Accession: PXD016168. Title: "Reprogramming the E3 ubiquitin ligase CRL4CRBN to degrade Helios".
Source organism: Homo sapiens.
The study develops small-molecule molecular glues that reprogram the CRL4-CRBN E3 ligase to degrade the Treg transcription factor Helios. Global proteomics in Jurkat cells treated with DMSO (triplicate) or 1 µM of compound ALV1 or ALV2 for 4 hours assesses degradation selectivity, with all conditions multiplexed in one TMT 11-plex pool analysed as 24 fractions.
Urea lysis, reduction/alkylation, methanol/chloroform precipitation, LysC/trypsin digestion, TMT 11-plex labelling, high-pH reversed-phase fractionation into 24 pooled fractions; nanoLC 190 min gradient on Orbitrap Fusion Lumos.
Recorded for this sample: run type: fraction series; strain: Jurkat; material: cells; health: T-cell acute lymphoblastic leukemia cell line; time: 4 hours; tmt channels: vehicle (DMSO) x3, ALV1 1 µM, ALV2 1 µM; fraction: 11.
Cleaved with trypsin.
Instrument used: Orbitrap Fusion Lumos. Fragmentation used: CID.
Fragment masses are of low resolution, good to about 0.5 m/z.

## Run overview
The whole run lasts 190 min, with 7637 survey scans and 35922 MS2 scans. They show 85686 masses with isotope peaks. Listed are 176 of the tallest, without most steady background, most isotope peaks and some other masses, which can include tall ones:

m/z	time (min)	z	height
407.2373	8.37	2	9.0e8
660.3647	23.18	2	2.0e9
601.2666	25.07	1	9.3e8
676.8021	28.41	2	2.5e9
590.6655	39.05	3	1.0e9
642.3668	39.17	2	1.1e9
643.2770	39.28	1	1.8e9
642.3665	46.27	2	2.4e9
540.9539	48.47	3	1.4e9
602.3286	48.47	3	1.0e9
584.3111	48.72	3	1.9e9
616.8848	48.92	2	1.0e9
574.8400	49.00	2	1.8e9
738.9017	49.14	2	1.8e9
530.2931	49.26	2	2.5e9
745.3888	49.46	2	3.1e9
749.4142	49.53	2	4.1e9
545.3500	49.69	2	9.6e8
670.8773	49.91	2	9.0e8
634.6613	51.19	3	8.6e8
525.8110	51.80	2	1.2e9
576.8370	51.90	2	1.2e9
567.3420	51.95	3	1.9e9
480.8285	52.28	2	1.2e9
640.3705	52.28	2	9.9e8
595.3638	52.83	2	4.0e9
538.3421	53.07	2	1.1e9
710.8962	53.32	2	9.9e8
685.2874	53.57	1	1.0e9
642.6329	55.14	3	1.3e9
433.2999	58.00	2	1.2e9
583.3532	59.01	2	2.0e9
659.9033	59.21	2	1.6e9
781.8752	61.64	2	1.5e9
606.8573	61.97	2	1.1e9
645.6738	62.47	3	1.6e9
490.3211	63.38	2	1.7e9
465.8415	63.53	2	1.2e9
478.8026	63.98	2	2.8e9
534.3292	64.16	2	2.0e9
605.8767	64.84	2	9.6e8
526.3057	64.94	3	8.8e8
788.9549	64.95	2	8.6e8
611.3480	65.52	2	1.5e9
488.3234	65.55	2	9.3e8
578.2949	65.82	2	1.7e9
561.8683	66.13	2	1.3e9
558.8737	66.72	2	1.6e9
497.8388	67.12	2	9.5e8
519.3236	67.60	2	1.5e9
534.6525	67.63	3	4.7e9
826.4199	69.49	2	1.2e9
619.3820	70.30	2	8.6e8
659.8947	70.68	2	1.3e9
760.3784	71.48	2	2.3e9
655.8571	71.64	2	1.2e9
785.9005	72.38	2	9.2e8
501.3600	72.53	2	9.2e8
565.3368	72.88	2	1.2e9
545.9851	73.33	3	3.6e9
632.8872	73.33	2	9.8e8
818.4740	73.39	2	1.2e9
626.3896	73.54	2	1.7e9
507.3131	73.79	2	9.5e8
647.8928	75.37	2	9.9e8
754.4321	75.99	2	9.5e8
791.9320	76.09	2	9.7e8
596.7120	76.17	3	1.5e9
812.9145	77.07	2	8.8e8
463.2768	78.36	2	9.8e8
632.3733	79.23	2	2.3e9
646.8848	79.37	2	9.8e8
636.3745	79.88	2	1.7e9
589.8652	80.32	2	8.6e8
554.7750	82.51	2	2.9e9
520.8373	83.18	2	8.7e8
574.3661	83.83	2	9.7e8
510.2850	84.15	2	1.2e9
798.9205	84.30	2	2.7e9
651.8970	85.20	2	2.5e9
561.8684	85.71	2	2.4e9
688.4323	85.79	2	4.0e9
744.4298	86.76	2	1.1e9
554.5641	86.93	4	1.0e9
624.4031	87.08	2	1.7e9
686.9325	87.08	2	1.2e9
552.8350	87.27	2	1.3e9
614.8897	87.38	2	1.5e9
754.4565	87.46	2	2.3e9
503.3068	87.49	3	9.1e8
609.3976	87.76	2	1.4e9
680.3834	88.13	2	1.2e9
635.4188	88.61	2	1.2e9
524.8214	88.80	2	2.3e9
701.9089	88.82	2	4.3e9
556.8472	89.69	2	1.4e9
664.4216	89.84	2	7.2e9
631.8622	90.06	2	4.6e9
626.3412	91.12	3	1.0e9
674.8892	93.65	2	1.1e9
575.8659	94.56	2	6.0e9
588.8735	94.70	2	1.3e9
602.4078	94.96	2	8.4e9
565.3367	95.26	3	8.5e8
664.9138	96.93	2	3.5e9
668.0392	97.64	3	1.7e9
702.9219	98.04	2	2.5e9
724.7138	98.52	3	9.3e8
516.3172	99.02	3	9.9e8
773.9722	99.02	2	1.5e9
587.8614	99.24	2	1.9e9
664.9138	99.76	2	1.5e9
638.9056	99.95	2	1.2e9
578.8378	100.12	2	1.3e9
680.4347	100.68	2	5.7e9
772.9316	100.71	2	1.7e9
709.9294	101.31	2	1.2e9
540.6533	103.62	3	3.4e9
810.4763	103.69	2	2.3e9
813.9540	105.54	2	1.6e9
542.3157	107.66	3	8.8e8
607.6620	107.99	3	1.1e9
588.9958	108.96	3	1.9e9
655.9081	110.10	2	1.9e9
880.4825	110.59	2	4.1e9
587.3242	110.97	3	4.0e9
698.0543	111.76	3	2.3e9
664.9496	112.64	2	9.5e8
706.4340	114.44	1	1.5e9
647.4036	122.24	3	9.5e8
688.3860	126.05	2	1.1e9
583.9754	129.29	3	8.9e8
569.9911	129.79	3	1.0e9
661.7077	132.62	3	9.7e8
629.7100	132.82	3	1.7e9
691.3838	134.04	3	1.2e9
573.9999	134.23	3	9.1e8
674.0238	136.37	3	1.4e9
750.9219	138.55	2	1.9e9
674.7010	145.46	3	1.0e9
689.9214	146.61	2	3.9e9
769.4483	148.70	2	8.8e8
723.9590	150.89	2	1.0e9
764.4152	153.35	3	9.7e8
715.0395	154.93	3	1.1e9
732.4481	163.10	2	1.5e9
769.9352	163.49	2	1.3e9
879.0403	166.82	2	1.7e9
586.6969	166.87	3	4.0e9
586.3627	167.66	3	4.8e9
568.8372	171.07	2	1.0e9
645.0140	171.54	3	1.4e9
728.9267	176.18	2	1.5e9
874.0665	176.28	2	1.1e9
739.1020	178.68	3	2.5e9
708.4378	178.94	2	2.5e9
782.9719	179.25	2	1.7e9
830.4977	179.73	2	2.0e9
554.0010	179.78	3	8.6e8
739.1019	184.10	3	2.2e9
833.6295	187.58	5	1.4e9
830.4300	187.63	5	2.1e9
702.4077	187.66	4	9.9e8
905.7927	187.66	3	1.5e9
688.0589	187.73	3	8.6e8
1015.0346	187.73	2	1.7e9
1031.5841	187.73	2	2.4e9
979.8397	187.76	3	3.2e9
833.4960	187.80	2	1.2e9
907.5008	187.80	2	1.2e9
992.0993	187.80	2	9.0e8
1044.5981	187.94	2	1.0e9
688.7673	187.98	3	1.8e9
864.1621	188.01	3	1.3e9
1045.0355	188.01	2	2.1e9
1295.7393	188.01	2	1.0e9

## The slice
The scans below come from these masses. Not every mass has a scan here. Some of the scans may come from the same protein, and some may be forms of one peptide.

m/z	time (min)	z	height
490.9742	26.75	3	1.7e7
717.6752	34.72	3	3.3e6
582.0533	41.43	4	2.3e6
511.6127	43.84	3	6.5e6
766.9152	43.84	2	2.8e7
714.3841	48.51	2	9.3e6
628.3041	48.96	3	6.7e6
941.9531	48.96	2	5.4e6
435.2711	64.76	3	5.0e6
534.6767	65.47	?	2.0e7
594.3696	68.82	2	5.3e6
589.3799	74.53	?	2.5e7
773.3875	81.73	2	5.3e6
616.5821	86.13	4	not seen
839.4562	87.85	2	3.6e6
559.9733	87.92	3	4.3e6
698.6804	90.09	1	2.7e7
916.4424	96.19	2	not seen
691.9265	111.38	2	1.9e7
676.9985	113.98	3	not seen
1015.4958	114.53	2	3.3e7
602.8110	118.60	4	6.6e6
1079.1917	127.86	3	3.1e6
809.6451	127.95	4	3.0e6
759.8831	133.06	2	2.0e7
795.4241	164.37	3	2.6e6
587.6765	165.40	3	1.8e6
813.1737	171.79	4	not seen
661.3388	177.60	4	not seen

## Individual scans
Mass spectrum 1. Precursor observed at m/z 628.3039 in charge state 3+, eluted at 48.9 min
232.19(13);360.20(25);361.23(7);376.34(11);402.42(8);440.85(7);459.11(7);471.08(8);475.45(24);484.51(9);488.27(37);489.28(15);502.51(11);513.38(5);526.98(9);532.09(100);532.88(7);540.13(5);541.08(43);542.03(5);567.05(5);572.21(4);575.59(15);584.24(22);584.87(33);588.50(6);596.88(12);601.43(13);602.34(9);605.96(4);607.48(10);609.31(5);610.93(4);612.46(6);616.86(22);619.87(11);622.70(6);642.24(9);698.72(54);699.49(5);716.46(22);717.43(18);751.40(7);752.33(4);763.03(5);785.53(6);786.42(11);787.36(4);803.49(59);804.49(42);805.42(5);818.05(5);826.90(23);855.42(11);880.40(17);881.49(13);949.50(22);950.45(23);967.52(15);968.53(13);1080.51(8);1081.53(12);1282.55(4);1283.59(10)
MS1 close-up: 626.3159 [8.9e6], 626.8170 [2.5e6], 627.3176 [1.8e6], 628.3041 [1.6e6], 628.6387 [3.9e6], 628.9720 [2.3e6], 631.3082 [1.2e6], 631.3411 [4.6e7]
Identified fragments: y2 = 232.19, y3 = 360.20, y3+i = 361.23, b4^2 = 376.34, y7^2 = 402.42, y8^2 = 459.11, b6^2 = 484.51, y4 = 488.27, y4+i = 489.28, y9^2 = 502.51, b7-18^2 = 532.09, b7^2 = 541.08, y10^2 = 567.05, b8-18^2 = 575.59, b8^2 = 584.24, y5 = 601.43, b9^2 = 642.24, b10^2 = 698.72, y6 = 716.46, b4 = 751.40, b4+i = 752.33, y13^2 = 763.03, y7-18 = 785.53, y7-17 = 786.42, y7-17+i = 787.36, y7 = 803.49, b5 = 880.40, b6-18 = 949.50, b6-17 = 950.45, b6 = 967.52, b7 = 1080.51, b9 = 1282.55
Hits:
* (+229.16)-ENDYESISDLQQGR	0.99
Protein: Phosphoprotein associated with glycosphingolipid-enriched microdomains 1 (PAG1, Q9NWQ8)

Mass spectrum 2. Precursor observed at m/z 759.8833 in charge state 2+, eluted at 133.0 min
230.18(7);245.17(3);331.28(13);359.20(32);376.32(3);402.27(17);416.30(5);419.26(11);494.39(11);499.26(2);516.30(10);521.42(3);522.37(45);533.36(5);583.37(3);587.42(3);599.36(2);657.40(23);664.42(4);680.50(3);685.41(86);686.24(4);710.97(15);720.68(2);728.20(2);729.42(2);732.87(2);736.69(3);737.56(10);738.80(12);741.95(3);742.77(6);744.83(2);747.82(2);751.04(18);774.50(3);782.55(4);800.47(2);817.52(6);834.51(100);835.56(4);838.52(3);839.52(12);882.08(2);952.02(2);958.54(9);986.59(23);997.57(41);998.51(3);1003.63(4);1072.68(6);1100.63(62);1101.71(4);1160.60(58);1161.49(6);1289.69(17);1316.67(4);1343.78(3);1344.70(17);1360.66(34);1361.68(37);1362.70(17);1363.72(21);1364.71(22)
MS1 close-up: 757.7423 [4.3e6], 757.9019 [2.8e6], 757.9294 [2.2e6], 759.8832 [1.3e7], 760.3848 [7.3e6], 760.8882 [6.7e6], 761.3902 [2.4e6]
Identified fragments: a1 = 331.28, b1 = 359.20, y3-17 = 402.27, y3 = 419.26, a2 = 494.39, y8^2 = 499.26, y4-17 = 516.30, b2 = 522.37, y4 = 533.36, a3 = 657.40, y5 = 680.50, b3 = 685.41, b3+i = 686.24, y6 = 737.56, prec-18^2 = 751.04, b4 = 782.55, y7-17 = 817.52, y7 = 834.51, y7+i = 835.56, b5 = 839.52, a6 = 958.54, b6 = 986.59, y8 = 997.57, y8+i = 998.51, a7 = 1072.68, b7 = 1100.63, b7+i = 1101.71, y9 = 1160.60, y9+i = 1161.49, b9 = 1344.70
Hits:
* (+229.16)-EYYPGFNPFR	0.99
Protein: Transmembrane protein 131-like (TMEM131L, A2VDJ0)

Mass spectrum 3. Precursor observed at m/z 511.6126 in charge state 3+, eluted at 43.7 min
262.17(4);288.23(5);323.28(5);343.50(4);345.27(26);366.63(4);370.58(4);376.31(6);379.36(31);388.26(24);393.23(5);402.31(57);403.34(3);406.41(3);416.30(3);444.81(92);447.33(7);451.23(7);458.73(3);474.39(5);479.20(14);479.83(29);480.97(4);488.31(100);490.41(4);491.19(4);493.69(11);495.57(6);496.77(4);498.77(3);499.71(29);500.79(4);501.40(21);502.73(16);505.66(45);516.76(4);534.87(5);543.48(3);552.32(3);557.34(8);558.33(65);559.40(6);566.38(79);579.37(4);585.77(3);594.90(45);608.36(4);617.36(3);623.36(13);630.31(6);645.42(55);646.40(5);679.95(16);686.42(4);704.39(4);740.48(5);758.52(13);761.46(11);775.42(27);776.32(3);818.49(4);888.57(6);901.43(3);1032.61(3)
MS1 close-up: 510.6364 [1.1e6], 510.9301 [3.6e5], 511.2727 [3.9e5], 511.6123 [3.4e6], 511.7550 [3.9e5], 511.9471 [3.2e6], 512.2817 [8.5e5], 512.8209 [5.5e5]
Identified fragments: y2 = 288.23, y7^2 = 323.28, y3 or b1 = 345.27, b6^2 = 388.26, y4 = 402.31, y4+i = 403.34, b7^2 = 444.81, b8-18^2 = 479.20, b8^2 = 488.31, y5 = 501.40, y11^2 = 502.73, prec-18^3 = 505.66, b9^2 = 516.76, y6 = 558.33, y6+i = 559.40, b10^2 = 566.38, y13^2 or b11^2 = 594.90, b4 = 617.36, b12^2 = 623.36, y7 = 645.42, y7+i = 646.40, b13^2 = 679.95, b5-18 = 686.42, b5 = 704.39, y8-18 = 740.48, y8 = 758.52, b6 = 775.42, b6+i = 776.32, b7 = 888.57, b9 = 1032.61
Hits:
* (+229.16)-DQGSSALSGVGGIR	0.99
Protein: DNA-binding protein Ikaros (IKZF1, Q13422)

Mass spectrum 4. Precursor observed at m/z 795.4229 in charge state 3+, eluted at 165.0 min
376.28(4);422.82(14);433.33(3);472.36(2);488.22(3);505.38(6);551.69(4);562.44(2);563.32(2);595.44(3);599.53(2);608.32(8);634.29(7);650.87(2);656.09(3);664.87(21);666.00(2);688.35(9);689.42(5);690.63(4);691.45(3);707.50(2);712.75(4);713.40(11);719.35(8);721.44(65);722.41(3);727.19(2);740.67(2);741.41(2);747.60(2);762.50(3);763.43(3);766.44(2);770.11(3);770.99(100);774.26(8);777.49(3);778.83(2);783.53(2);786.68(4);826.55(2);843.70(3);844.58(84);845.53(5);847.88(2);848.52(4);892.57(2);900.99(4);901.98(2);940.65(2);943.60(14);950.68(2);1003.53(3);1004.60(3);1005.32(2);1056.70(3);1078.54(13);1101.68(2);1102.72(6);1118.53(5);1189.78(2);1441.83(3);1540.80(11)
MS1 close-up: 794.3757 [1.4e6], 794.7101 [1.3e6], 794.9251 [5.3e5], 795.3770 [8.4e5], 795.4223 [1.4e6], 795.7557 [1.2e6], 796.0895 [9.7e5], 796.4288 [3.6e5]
Identified fragments: y1 = 376.28, y5^2 = 422.82, b2 = 488.22, y2 = 505.38, b8^2 = 608.32, b9^2 = 664.87, b10^2 = 721.44, y4 = 747.60, b11^2 = 770.99, y5-18 = 826.55, y5 = 844.58, y5+i = 845.53, y6 = 943.60, y7 = 1056.70, b7 = 1118.53, b10 = 1441.83, b11 = 1540.80
Hits:
* (+229.16)-EEEEEENPLLVPLEEK(+229.16)	0.99
Protein: pre-rRNA 2'-O-ribose RNA methyltransferase FTSJ3 (FTSJ3, Q8IY81)

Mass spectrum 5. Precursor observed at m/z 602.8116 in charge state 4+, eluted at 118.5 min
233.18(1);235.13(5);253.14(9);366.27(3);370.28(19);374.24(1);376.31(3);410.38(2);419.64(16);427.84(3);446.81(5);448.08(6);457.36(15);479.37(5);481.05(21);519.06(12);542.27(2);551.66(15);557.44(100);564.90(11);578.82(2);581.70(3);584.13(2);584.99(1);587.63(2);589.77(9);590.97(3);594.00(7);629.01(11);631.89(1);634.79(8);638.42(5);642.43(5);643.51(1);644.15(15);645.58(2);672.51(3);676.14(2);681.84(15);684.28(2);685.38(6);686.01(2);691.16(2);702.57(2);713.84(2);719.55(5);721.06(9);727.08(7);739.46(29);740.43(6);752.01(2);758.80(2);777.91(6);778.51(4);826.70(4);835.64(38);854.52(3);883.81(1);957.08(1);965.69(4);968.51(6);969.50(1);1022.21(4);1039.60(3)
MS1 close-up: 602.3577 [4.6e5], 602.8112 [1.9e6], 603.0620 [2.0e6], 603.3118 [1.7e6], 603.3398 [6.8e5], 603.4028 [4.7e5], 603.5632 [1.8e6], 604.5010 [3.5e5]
Identified fragments: y2-18 = 235.13, y2 = 253.14, y3 = 366.27, y6^2 = 370.28, y7^2 = 427.84, b5^2 = 446.81, b9^3 = 457.36, y4 = 479.37, b10^3 = 481.05, b11^3 = 519.06, b12^3 = 557.44, b7^2 = 564.90, b13^3 = 589.77, b8^2 = 629.01, y5 = 642.43, y5+i = 643.51, b14^3 = 644.15, b15^3 = 681.84, b9^2 = 685.38, b10^2 = 721.06, y6 = 739.46, y6+i = 740.43, b11^2 = 777.91, b12^2 = 835.64, y7 = 854.52, b14^2 = 965.69, y8 = 968.51, y8+i = 969.50, b15^2 = 1022.21, y9 = 1039.60
Hits:
* (+229.16)-EDRFDVHQLANDPYLLPH	0.99
Protein: Serine/threonine-protein kinase tousled-like 1 (TLK1, Q9UKI8)

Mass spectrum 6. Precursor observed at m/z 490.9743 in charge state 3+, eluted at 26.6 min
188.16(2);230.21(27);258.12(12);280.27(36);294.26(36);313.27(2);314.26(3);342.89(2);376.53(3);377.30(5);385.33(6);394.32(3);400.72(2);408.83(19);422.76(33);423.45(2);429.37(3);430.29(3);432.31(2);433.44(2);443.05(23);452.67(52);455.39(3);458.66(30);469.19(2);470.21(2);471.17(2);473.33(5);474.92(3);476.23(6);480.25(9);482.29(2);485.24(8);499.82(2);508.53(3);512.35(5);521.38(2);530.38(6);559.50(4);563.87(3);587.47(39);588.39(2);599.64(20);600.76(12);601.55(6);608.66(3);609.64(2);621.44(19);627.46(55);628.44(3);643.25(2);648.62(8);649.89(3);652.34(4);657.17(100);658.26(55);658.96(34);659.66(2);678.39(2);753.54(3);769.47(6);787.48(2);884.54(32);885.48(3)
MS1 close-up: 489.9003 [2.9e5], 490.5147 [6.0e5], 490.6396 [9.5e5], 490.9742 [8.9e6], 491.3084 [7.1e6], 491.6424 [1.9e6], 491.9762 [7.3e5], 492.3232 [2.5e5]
Identified fragments: no ion series assigned
Hits: unidentified

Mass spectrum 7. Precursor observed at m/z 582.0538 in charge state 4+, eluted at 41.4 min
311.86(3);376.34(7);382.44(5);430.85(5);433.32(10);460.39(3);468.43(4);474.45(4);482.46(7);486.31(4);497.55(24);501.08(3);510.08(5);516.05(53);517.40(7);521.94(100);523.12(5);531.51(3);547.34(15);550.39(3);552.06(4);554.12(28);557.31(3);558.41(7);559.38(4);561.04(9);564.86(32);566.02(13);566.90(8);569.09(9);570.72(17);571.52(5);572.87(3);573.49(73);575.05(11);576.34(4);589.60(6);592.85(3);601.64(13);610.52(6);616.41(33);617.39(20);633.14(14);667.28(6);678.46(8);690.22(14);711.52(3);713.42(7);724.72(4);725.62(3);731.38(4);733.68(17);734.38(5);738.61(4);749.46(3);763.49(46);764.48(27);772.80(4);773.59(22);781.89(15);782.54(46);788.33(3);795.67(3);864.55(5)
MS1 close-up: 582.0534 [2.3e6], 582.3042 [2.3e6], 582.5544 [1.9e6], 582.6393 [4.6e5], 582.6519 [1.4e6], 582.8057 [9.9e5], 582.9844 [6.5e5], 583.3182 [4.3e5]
Identified fragments: y9^2 = 497.55, y15^3 = 521.94, y4-18 = 547.34, y10^2 = 554.12, y16^3 = 570.72, b9^2 = 575.05, b10-18^2 = 601.64, b4 = 616.41, y12^2 = 633.14, y13^2 = 690.22, y14^2 = 733.68, b5 = 763.49, b5+i = 764.48, y15^2 = 781.89
Hits:
* (+229.16)-AVTDFPSNSALGQAN(+0.98)GHRPR	0.90
* (+229.16)-AVTDFPSNSALGQ(+0.98)ANGHRPR	0.05
Same sequence; the site is what is uncertain.
Protein: Sentrin-specific protease 5 (SENP5, Q96HI0)

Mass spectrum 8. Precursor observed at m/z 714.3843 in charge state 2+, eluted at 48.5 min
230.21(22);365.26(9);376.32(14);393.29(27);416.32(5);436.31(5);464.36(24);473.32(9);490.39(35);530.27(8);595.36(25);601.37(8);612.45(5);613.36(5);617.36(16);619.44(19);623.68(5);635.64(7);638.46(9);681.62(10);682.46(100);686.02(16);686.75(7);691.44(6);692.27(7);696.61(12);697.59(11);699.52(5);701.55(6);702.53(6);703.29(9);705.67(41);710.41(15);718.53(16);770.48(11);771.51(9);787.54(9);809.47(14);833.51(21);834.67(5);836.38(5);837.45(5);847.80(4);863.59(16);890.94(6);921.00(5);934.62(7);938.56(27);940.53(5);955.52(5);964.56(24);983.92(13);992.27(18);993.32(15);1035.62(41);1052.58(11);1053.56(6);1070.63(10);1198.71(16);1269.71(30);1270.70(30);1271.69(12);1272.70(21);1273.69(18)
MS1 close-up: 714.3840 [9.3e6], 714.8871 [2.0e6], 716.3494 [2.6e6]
Identified fragments: a1 = 365.26, y1 = 376.32, b1 = 393.29, a2 = 436.31, b2 = 464.36, y2-17 = 473.32, y2 = 490.39, b3 = 595.36, y3-18 = 601.37, y3 = 619.44, a4 = 682.46, b4-18 = 692.27, y4-17 = 701.55, prec-18^2 = 705.67, b4 = 710.41, y4 = 718.53, b5 = 809.47, y5 = 833.51, y5+i = 834.67, b6 = 938.56, y6 = 964.56, y7 = 1035.62, b7 = 1052.58, b7+i = 1053.56
Hits:
* (+229.16)-YAMDVENK(+229.16)	0.99
Protein: tRNA (cytosine(38)-C(5))-methyltransferase (TRDMT1, O14717)

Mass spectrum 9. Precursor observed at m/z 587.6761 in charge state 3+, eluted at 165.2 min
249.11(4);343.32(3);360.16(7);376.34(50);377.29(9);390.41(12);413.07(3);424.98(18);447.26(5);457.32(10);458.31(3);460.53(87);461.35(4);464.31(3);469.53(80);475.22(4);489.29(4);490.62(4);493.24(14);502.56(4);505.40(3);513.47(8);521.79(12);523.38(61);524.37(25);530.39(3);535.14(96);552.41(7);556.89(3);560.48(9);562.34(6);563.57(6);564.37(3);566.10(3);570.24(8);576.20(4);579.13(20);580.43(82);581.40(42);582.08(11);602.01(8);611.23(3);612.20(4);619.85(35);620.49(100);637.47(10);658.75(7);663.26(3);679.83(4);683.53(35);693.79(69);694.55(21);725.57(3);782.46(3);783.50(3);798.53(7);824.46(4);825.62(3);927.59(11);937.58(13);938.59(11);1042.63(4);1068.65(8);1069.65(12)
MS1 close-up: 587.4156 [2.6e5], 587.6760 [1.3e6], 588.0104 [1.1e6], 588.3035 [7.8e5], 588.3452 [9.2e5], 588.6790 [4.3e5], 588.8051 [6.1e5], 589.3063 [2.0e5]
Identified fragments: y1 = 376.34, y1+i = 377.29, b6^2 = 390.41, b7-18^2 = 424.98, b2 = 457.32, b2+i = 458.31, b8-18^2 = 460.53, b8^2 = 469.53, y2-18 = 505.40, y2 = 523.38, y2+i = 524.37, b9^2 = 535.14, y3 = 580.43, y3+i = 581.40, b11^2 = 619.85, b12^2 = 693.79, y5 = 824.46, b8 = 937.58, b9 = 1068.65
Hits:
* (+229.16)-NLPGPASAMIGFK(+229.16)	0.99
Protein: Little elongation complex subunit 1 (ICE1, Q9Y2F5)

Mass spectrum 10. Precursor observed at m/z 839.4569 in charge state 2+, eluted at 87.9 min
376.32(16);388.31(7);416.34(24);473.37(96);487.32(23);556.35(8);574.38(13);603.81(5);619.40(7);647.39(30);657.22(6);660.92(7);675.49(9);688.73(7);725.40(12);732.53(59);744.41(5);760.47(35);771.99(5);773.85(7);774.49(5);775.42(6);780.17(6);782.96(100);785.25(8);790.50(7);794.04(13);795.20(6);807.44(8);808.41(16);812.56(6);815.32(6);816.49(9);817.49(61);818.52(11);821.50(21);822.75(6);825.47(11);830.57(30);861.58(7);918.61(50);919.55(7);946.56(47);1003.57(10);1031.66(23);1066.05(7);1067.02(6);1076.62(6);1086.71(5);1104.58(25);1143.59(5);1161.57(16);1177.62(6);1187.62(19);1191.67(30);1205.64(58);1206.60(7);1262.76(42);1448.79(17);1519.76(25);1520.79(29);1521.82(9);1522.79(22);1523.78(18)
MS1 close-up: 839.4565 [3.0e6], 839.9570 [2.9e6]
Identified fragments: y1 = 376.32, a1 = 388.31, b1 = 416.34, y2 = 473.37, b2 = 487.32, y3-18 = 556.35, y3 = 574.38, a3 = 619.40, b3 = 647.39, y4 = 675.49, y5 = 732.53, b4 = 760.47, b5 = 817.49, b5+i = 818.52, prec-18^2 = 830.57, y6 = 861.58, y7 = 918.61, y7+i = 919.55, b6 = 946.56, b7 = 1003.57, y8 = 1031.66, a8 = 1076.62, b8-18 = 1086.71, b8 = 1104.58, a9 = 1177.62, b9-18 = 1187.62, y9 = 1191.67, b9 = 1205.64, b9+i = 1206.60, y10 = 1262.76
Hits:
* (+229.16)-WAC(+57.02)LGEGTTPK(+229.16)	0.99
Protein: Mitogen-activated protein kinase-binding protein 1 (MAPKBP1, O60336)

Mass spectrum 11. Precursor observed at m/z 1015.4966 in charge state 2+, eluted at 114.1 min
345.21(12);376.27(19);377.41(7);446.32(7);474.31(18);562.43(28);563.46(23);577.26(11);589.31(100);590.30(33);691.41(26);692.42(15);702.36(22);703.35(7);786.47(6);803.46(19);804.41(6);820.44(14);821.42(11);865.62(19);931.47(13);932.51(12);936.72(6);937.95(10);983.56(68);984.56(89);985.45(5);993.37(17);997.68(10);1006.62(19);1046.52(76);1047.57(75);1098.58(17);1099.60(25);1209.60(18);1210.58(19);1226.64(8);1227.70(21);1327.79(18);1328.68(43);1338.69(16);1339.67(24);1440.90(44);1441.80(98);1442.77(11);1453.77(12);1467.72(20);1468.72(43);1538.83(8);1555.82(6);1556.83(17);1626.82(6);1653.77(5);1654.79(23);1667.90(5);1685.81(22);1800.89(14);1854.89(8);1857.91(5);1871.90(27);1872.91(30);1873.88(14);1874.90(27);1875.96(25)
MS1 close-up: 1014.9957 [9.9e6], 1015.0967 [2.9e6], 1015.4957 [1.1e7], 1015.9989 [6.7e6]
Identified fragments: b1 = 345.21, y1 = 376.27, y1+i = 377.41, a2 = 446.32, b2 = 474.31, y2 = 562.43, b3 = 589.31, b3+i = 590.30, y3 = 691.41, y3+i = 692.42, b4 = 702.36, b4+i = 703.35, b5-17 = 786.47, b5 = 803.46, b5+i = 804.41, y4 = 820.44, b6 = 931.47, y5 = 983.56, b7 = 1046.52, y6 = 1098.58, b8 = 1209.60, y7 = 1226.64, y8 = 1327.79, b9 = 1338.69, y9 = 1440.90, b10 = 1467.72, y10-17 = 1538.83, y10 = 1555.82, b11 = 1653.77, y11-17 = 1667.90
Hits:
* (+229.16)-DEDLTQDYEEWK(+229.16) via the M+1 peak	0.99
Protein: Origin recognition complex subunit 6 (ORC6, Q9Y5N6)

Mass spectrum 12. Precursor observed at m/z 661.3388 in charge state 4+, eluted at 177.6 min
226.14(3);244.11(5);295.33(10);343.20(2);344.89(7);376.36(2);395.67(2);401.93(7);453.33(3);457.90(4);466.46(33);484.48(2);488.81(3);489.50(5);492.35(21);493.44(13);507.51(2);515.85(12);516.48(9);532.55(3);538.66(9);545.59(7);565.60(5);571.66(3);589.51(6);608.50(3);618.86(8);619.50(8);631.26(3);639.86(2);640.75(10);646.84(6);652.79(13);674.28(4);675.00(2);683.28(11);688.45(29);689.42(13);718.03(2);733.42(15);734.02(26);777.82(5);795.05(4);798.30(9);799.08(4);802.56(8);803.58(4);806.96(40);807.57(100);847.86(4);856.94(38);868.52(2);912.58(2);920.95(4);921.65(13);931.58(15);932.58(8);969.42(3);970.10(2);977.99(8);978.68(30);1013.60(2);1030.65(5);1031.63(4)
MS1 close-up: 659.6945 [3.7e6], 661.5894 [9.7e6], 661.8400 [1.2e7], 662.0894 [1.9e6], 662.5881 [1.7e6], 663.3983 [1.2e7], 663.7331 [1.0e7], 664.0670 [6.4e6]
Identified fragments: b3^2 = 295.33, y7^2 = 453.33, b6^2 = 466.46, y8^2 = 488.81, b2 = 492.35, b7^2 = 515.85, y13^3 = 538.66, y10^2 = 618.86, y16^3 = 652.79, y11^2 = 683.28, b4 = 688.45, b4+i = 689.42, y12^2 = 733.42, b5 = 802.56, b5+i = 803.58, y13^2 = 806.96, y15^2 = 920.95, b6 = 931.58, b6+i = 932.58, y16^2 = 977.99, b7 = 1030.65, b7+i = 1031.63
Hits:
* (+229.16)-DFPVNEVFTQFLADNHHQVR	0.99
Protein: Serine-protein kinase ATM (ATM, Q13315)

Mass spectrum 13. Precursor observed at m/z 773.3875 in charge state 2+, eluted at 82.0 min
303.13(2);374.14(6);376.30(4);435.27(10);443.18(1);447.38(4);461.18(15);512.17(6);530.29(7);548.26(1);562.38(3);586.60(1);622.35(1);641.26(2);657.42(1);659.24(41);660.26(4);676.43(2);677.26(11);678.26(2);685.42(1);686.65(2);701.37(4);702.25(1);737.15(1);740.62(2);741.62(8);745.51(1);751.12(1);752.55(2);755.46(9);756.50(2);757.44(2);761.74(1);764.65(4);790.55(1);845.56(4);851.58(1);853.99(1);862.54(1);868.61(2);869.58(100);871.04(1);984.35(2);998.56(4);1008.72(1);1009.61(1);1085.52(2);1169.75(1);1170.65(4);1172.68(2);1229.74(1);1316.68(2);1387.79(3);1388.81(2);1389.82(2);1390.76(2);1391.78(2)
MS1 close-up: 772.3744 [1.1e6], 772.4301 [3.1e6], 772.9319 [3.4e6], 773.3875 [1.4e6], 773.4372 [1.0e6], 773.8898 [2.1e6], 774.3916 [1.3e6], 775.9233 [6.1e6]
Identified fragments: b2 = 303.13, b3 = 374.14, y1 = 376.30, y6^2 = 435.27, y2 = 447.38, b4 = 461.18, b5-18 = 530.29, y3 = 562.38, b6-18 = 659.24, b6 = 677.26, b6+i = 678.26, y5-17 = 755.46, y5-17+i = 756.50, prec-18^2 = 764.65, y6 = 869.58, y7 = 998.56, y8 = 1085.52, b11 = 1170.65
Hits:
* (+42.01)-MEASSEPPLDAK(+229.16)	0.99
Protein: COMM domain-containing protein 6 (COMMD6, Q7Z4G1)

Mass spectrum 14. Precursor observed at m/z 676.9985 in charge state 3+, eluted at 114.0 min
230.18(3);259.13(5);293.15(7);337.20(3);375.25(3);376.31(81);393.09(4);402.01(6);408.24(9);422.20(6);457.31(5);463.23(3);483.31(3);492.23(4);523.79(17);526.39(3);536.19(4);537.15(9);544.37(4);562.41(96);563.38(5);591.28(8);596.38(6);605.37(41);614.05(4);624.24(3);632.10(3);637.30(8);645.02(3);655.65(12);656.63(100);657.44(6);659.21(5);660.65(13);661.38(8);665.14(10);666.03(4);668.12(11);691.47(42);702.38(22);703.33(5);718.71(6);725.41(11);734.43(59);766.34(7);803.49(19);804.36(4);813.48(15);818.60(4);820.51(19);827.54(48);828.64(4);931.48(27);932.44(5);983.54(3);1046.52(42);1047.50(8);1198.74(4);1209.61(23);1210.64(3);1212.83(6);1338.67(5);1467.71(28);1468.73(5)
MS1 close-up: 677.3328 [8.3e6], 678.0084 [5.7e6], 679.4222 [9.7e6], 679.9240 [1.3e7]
Identified fragments: y1 = 376.31, b7^2 = 523.79, y2-18 = 544.37, y2 = 562.41, y2+i = 563.38, b8-18^2 = 596.38, b8^2 = 605.37, y7^2 = 614.05, y8-18^2 = 655.65, y3 = 691.47, b4 = 702.38, b4+i = 703.33, b10-18^2 = 725.41, b10^2 = 734.43, b5 = 803.49, b5+i = 804.36, b11-18^2 = 818.60, y4 = 820.51, b11^2 = 827.54, b6 = 931.48, b6+i = 932.44, y5 = 983.54, b7 = 1046.52, b7+i = 1047.50, b8 = 1209.61, b8+i = 1210.64, b9 = 1338.67, b10 = 1467.71, b10+i = 1468.73
Hits:
* (+229.16)-DEDLTQDYEEWK(+229.16)	0.99
Protein: Origin recognition complex subunit 6 (ORC6, Q9Y5N6)

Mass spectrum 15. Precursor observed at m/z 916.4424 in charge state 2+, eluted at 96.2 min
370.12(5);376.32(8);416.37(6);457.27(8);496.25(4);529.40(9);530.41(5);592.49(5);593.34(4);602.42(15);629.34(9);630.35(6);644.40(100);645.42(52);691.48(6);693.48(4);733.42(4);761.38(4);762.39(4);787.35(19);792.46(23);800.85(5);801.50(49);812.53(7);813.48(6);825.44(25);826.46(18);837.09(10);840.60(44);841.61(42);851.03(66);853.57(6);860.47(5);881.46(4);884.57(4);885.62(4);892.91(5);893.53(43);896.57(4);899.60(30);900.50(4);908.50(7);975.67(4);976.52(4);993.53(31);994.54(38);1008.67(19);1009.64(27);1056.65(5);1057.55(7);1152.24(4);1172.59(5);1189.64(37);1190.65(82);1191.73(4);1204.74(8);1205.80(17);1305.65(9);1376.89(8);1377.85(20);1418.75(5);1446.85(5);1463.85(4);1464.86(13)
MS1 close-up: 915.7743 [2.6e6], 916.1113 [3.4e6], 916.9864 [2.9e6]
Identified fragments: no ion series assigned
Hits: not identified

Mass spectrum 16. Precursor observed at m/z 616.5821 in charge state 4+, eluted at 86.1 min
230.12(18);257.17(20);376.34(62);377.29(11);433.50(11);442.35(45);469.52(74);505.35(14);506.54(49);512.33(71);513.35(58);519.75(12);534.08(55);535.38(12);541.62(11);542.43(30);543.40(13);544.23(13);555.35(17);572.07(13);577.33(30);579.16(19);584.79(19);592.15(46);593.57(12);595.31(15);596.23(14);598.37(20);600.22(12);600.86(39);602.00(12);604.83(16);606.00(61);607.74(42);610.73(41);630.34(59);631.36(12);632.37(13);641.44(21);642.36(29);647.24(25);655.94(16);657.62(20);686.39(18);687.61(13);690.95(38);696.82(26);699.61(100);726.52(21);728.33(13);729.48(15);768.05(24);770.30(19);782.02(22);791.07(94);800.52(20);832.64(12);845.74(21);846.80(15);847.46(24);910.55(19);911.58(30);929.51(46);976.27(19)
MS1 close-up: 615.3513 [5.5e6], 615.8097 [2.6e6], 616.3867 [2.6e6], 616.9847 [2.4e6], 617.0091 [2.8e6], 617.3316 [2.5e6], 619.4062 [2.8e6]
Identified fragments: y2^2 = 257.17, y1 = 376.34, y1+i = 377.29, y5^2 = 442.35, y11^3 = 512.33, y2 = 513.35, b7^2 = 534.08, y7^2 = 542.43, b8^2 = 577.33, y8^2 = 592.15, b3 = 630.34, b3+i = 631.36, b9-18^2 = 632.37, b9^2 = 641.44, y3 = 642.36, y9^2 = 655.94, b10^2 = 690.95, y10^2 = 699.61, b11^2 = 726.52, b4 = 729.48, y11^2 = 768.05, y4 = 770.30, b12-18^2 = 782.02, b12^2 = 791.07, b5 = 800.52, y12^2 = 832.64, b13^2 = 847.46, b14^2 or b6-18 = 911.58, b6 = 929.51, b15^2 = 976.27
Hits:
* (+229.16)-VWDVAEHSQVAELQEHK(+229.16)	0.99
Protein: Mitogen-activated protein kinase-binding protein 1 (MAPKBP1, O60336)

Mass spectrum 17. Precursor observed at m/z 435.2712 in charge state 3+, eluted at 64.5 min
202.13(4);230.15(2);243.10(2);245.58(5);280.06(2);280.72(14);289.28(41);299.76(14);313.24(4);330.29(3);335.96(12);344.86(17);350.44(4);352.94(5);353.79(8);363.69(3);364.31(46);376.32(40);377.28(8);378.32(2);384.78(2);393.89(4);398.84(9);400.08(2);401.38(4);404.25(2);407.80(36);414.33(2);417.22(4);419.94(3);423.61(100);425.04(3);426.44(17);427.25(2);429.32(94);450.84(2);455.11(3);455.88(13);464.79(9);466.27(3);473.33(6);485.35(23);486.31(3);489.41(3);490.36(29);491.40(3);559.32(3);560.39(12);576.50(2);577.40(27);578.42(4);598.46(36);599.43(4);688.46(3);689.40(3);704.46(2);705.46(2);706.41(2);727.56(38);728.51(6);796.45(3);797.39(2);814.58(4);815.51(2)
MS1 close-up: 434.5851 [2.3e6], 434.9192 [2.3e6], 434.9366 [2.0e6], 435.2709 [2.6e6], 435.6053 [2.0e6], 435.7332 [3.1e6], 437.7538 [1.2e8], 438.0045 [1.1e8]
Identified fragments: y3^2 = 289.28, b4^2 = 299.76, y4-18^2 = 344.86, y4^2 = 353.79, b5^2 = 364.31, y1 = 376.32, y1+i = 377.28, b6-18^2 = 398.84, b6^2 = 407.80, b2 = 414.33, prec-18^3 = 429.32, b7-18^2 = 455.88, b7^2 = 464.79, b3 = 485.35, b3+i = 486.31, y2 = 490.36, y2+i = 491.40, y3-17 = 560.39, y3 = 577.40, y3+i = 578.42, b4 = 598.46, b4+i = 599.43, y4-18 = 688.46, y4 = 706.41, b5 = 727.56, b5+i = 728.51, b6 = 814.58, b6+i = 815.51
Hits:
* (+229.16)-LAALESNK(+229.16)	0.99
Protein: Serine/threonine-protein kinase tousled-like 1 (TLK1, Q9UKI8)

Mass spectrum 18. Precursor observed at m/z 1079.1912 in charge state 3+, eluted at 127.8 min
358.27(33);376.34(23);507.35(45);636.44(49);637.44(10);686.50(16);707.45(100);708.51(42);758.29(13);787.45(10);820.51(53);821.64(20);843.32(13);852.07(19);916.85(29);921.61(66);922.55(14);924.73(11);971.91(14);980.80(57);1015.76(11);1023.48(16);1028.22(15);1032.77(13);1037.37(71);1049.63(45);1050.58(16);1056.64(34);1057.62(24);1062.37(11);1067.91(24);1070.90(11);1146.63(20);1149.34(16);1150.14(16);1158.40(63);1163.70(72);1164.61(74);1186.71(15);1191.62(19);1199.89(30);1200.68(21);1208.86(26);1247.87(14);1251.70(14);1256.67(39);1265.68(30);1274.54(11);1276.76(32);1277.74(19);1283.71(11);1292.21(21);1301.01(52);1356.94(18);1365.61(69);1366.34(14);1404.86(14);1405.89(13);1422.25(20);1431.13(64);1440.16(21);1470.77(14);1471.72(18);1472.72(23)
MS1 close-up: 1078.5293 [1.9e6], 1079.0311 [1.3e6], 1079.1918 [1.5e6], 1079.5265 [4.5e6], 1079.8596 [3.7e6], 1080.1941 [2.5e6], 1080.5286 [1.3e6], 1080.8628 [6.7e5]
Identified fragments: y1-18 = 358.27, y1 = 376.34, y2 = 507.35, y3 = 636.44, y3+i = 637.44, y4 = 707.45, y4+i = 708.51, b11^2 = 787.45, y5 = 820.51, y5+i = 821.64, b12^2 = 852.07, b13^2 = 916.85, y6 = 921.61, y6+i = 922.55, b14^2 = 980.80, b15-18^2 = 1028.22, b15^2 = 1037.37, y7 = 1049.63, y7+i = 1050.58, y8-17 = 1146.63, b17^2 = 1158.40, y8 = 1163.70, b8 = 1186.71, b18^2 = 1208.86, y9 = 1276.76, y9+i = 1277.74, y19^2 = 1283.71, b20^2 = 1301.01, b21^2 = 1365.61, y10 = 1404.86, y10+i = 1405.89, b22^2 = 1431.13
Hits:
* QPSK(+229.16)EEEEEEEEEQLNQTLAEMK(+229.16)	0.99
Protein: pre-rRNA 2'-O-ribose RNA methyltransferase FTSJ3 (FTSJ3, Q8IY81)

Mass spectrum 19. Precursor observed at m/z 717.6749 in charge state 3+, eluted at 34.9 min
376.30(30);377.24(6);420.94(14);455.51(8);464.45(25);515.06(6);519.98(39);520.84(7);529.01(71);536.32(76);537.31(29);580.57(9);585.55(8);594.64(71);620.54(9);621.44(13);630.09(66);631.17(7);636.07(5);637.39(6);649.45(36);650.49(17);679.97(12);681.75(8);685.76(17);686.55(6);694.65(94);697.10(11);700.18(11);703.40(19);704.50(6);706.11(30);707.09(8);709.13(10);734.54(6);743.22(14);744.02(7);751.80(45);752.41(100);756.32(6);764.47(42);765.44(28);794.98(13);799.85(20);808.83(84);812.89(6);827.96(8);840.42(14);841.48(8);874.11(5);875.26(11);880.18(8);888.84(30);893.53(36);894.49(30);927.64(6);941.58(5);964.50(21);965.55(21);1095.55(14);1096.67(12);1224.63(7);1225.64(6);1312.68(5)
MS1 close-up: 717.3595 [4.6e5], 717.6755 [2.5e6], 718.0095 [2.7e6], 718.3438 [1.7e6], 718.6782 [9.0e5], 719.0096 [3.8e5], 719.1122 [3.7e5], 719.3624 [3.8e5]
Identified fragments: y1 = 376.30, y1+i = 377.24, b5^2 = 420.94, b6^2 = 464.45, b7-18^2 = 519.98, b7^2 = 529.01, y2 = 536.32, y2+i = 537.31, b8^2 = 594.64, b9^2 = 630.09, y3 = 649.45, y3+i = 650.49, b10^2 = 694.65, b4 = 703.40, b4+i = 704.50, b11^2 = 751.80, y4 = 764.47, b12-17^2 or b12-18^2 = 799.85, b12^2 = 808.83, b5 = 840.42, b5+i = 841.48, b13^2 = 888.84, y5 = 893.53, b6 = 927.64, y6 = 964.50, y7 = 1095.55, y7+i = 1096.67, y8 = 1224.63, y8+i = 1225.64
Hits:
* (+229.16)-EETNHSEMAEDLC(+57.02)K(+229.16)	0.99
Protein: DNA-binding protein Ikaros (IKZF1, Q13422)

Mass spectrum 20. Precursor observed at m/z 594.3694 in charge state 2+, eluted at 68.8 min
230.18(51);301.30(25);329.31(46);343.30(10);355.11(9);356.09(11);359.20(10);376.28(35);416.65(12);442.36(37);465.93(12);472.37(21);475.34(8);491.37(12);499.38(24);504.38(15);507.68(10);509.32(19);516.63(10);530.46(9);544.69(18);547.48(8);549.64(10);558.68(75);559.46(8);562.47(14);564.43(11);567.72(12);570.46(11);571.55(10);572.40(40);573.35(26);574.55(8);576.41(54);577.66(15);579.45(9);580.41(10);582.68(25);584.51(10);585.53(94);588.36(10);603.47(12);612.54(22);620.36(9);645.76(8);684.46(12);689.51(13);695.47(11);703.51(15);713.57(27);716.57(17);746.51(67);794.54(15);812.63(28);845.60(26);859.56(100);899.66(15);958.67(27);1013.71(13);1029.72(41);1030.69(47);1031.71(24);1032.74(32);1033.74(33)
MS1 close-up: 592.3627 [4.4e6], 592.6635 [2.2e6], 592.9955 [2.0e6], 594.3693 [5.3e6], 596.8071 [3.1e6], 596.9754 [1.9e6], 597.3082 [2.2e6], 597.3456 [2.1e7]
Identified fragments: a1 = 301.30, b1 = 329.31, y4-17 = 359.20, y4 = 376.28, b2 = 442.36, y5 = 475.34, b3 = 499.38, y6 = 576.41, a4 = 584.51, prec-18^2 = 585.53, b4 = 612.54, y7 = 689.51, b5-18 = 695.47, b5 = 713.57, y8 = 746.51, b6-18 = 794.54, b6 = 812.63, y9 = 859.56, b7 = 899.66, b9 = 1013.71
Hits:
* (+229.16)-VLGITVSGGR	0.99
Protein: Mitogen-activated protein kinase-binding protein 1 (MAPKBP1, O60336)

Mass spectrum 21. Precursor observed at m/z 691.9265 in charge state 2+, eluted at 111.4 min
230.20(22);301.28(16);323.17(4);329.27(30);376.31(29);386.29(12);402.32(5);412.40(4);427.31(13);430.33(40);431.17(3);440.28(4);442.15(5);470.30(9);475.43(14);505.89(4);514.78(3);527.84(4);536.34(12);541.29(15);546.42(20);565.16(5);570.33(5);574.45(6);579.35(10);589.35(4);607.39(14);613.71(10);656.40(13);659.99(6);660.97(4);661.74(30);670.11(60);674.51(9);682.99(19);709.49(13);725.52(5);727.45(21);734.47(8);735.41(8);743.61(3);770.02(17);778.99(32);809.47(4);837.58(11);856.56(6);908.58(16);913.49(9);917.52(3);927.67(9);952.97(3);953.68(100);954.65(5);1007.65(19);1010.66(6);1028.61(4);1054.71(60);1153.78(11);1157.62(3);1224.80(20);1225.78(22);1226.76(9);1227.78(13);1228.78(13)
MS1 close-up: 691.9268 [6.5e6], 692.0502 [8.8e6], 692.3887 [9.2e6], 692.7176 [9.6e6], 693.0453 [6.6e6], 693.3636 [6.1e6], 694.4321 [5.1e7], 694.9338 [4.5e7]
Identified fragments: a1 = 301.28, b1 = 329.27, y1 = 376.31, a2 = 402.32, b2-18 = 412.40, b2 = 430.33, b2+i = 431.17, y2 = 475.43, y7^2 = 527.84, y3 = 546.42, b4-18 = 656.40, b4 = 674.51, prec-18^2 = 682.99, y4 = 709.49, a5 = 809.47, b5 = 837.58, y5 = 856.56, b6 = 908.58, y6 = 953.68, y6+i = 954.65, b7 = 1007.65, y7 = 1054.71
Hits:
* (+229.16)-VTPFYAVK(+229.16)	0.99
Protein: Ornithine decarboxylase (ODC1, P11926)

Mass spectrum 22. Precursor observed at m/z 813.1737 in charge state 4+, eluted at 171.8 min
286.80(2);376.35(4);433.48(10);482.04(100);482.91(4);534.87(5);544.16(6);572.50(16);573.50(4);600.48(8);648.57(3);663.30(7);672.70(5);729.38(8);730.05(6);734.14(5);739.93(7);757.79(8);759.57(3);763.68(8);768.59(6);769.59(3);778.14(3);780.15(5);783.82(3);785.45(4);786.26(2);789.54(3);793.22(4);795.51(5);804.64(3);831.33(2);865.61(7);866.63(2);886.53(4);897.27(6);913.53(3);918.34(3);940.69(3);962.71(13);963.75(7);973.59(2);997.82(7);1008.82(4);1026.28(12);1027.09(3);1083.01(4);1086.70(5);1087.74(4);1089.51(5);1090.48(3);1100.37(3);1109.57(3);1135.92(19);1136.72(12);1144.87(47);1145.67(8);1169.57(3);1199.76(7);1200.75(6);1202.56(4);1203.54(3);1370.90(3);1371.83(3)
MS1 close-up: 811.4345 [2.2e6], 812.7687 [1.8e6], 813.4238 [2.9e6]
Identified fragments: y3^2 = 286.80, y1 = 376.35, y6^2 = 433.48, y7^2 = 482.04, y3 = 572.50, y3+i = 573.50, y5 = 768.59, y5+i = 769.59, y6 = 865.61, y6+i = 866.63, b6 = 886.53, y15^2 = 940.69, y7 = 962.71, y7+i = 963.75, b7 = 973.59, y17^2 = 1026.28, b8 = 1086.70, b8+i = 1087.74, b19-18^2 = 1135.92, b19^2 = 1144.87, b9 = 1199.76, b9+i = 1200.75, b11 = 1370.90, b11+i = 1371.83
Hits:
* (+229.16)-QSVNVESILGNSC(+57.02)DPEEEAPPPVPVK(+229.16)	0.99
Protein: Phosphoprotein associated with glycosphingolipid-enriched microdomains 1 (PAG1, Q9NWQ8)

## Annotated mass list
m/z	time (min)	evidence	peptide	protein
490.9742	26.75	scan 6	unassigned	-
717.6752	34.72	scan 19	(+229.16)-EETNHSEMAEDLC(+57.02)K(+229.16)	IKZF1
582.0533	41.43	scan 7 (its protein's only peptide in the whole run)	(+229.16)-AVTDFPSNSALGQAN(+0.98)GHRPR (site uncertain)	SENP5 (rests on one peptide)
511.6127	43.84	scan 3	(+229.16)-DQGSSALSGVGGIR	IKZF1
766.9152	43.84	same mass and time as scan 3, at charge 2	(+229.16)-DQGSSALSGVGGIR	IKZF1
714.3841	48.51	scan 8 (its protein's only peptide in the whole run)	(+229.16)-YAMDVENK(+229.16)	TRDMT1 (rests on one peptide)
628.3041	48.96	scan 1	(+229.16)-ENDYESISDLQQGR	PAG1
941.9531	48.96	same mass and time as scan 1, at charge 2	(+229.16)-ENDYESISDLQQGR	PAG1
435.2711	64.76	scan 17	(+229.16)-LAALESNK(+229.16)	TLK1
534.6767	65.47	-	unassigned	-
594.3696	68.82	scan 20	(+229.16)-VLGITVSGGR	MAPKBP1
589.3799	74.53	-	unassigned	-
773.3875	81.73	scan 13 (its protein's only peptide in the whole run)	(+42.01)-MEASSEPPLDAK(+229.16)	COMMD6 (rests on one peptide)
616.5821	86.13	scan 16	(+229.16)-VWDVAEHSQVAELQEHK(+229.16)	MAPKBP1
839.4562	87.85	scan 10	(+229.16)-WAC(+57.02)LGEGTTPK(+229.16)	MAPKBP1
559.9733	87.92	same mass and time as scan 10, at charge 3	(+229.16)-WAC(+57.02)LGEGTTPK(+229.16)	MAPKBP1
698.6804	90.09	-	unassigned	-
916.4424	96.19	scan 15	unassigned	-
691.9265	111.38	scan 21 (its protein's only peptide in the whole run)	(+229.16)-VTPFYAVK(+229.16)	ODC1 (rests on one peptide)
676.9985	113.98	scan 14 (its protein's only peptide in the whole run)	(+229.16)-DEDLTQDYEEWK(+229.16)	ORC6 (rests on one peptide)
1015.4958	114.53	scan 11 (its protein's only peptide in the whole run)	(+229.16)-DEDLTQDYEEWK(+229.16) via the M+1 peak	ORC6 (rests on one peptide)
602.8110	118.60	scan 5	(+229.16)-EDRFDVHQLANDPYLLPH	TLK1
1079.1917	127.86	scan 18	QPSK(+229.16)EEEEEEEEEQLNQTLAEMK(+229.16)	FTSJ3
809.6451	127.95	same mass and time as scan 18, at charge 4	QPSK(+229.16)EEEEEEEEEQLNQTLAEMK(+229.16)	FTSJ3
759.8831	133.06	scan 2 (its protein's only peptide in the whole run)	(+229.16)-EYYPGFNPFR	TMEM131L (rests on one peptide)
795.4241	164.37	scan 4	(+229.16)-EEEEEENPLLVPLEEK(+229.16)	FTSJ3
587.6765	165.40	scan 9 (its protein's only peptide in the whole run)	(+229.16)-NLPGPASAMIGFK(+229.16)	ICE1 (rests on one peptide)
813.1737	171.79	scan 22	(+229.16)-QSVNVESILGNSC(+57.02)DPEEEAPPPVPVK(+229.16)	PAG1
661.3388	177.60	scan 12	(+229.16)-DFPVNEVFTQFLADNHHQVR	ATM

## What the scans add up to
- Scans 1 and 22: 2 peptides of Phosphoprotein associated with glycosphingolipid-enriched microdomains 1 (PAG1, Q9NWQ8). These scans cover residues 238-263 and 414-427 of its 432 residues.
- Scans 3 and 19: 2 peptides of DNA-binding protein Ikaros (IKZF1, Q13422). These scans cover residues 98-111 and 242-255 of its 519 residues.
- Scans 4 and 18: 2 peptides of pre-rRNA 2'-O-ribose RNA methyltransferase FTSJ3 (FTSJ3, Q8IY81). These scans cover residues 354-376 and 503-518 of its 847 residues.
- Scans 5 and 17: 2 peptides of Serine/threonine-protein kinase tousled-like 1 (TLK1, Q9UKI8). These scans cover residues 221-228 and 720-737 of its 766 residues.
- Scans 10, 16 and 20: 3 peptides of Mitogen-activated protein kinase-binding protein 1 (MAPKBP1, O60336). These scans cover residues 44-53, 118-134 and 1344-1354 of its 1514 residues.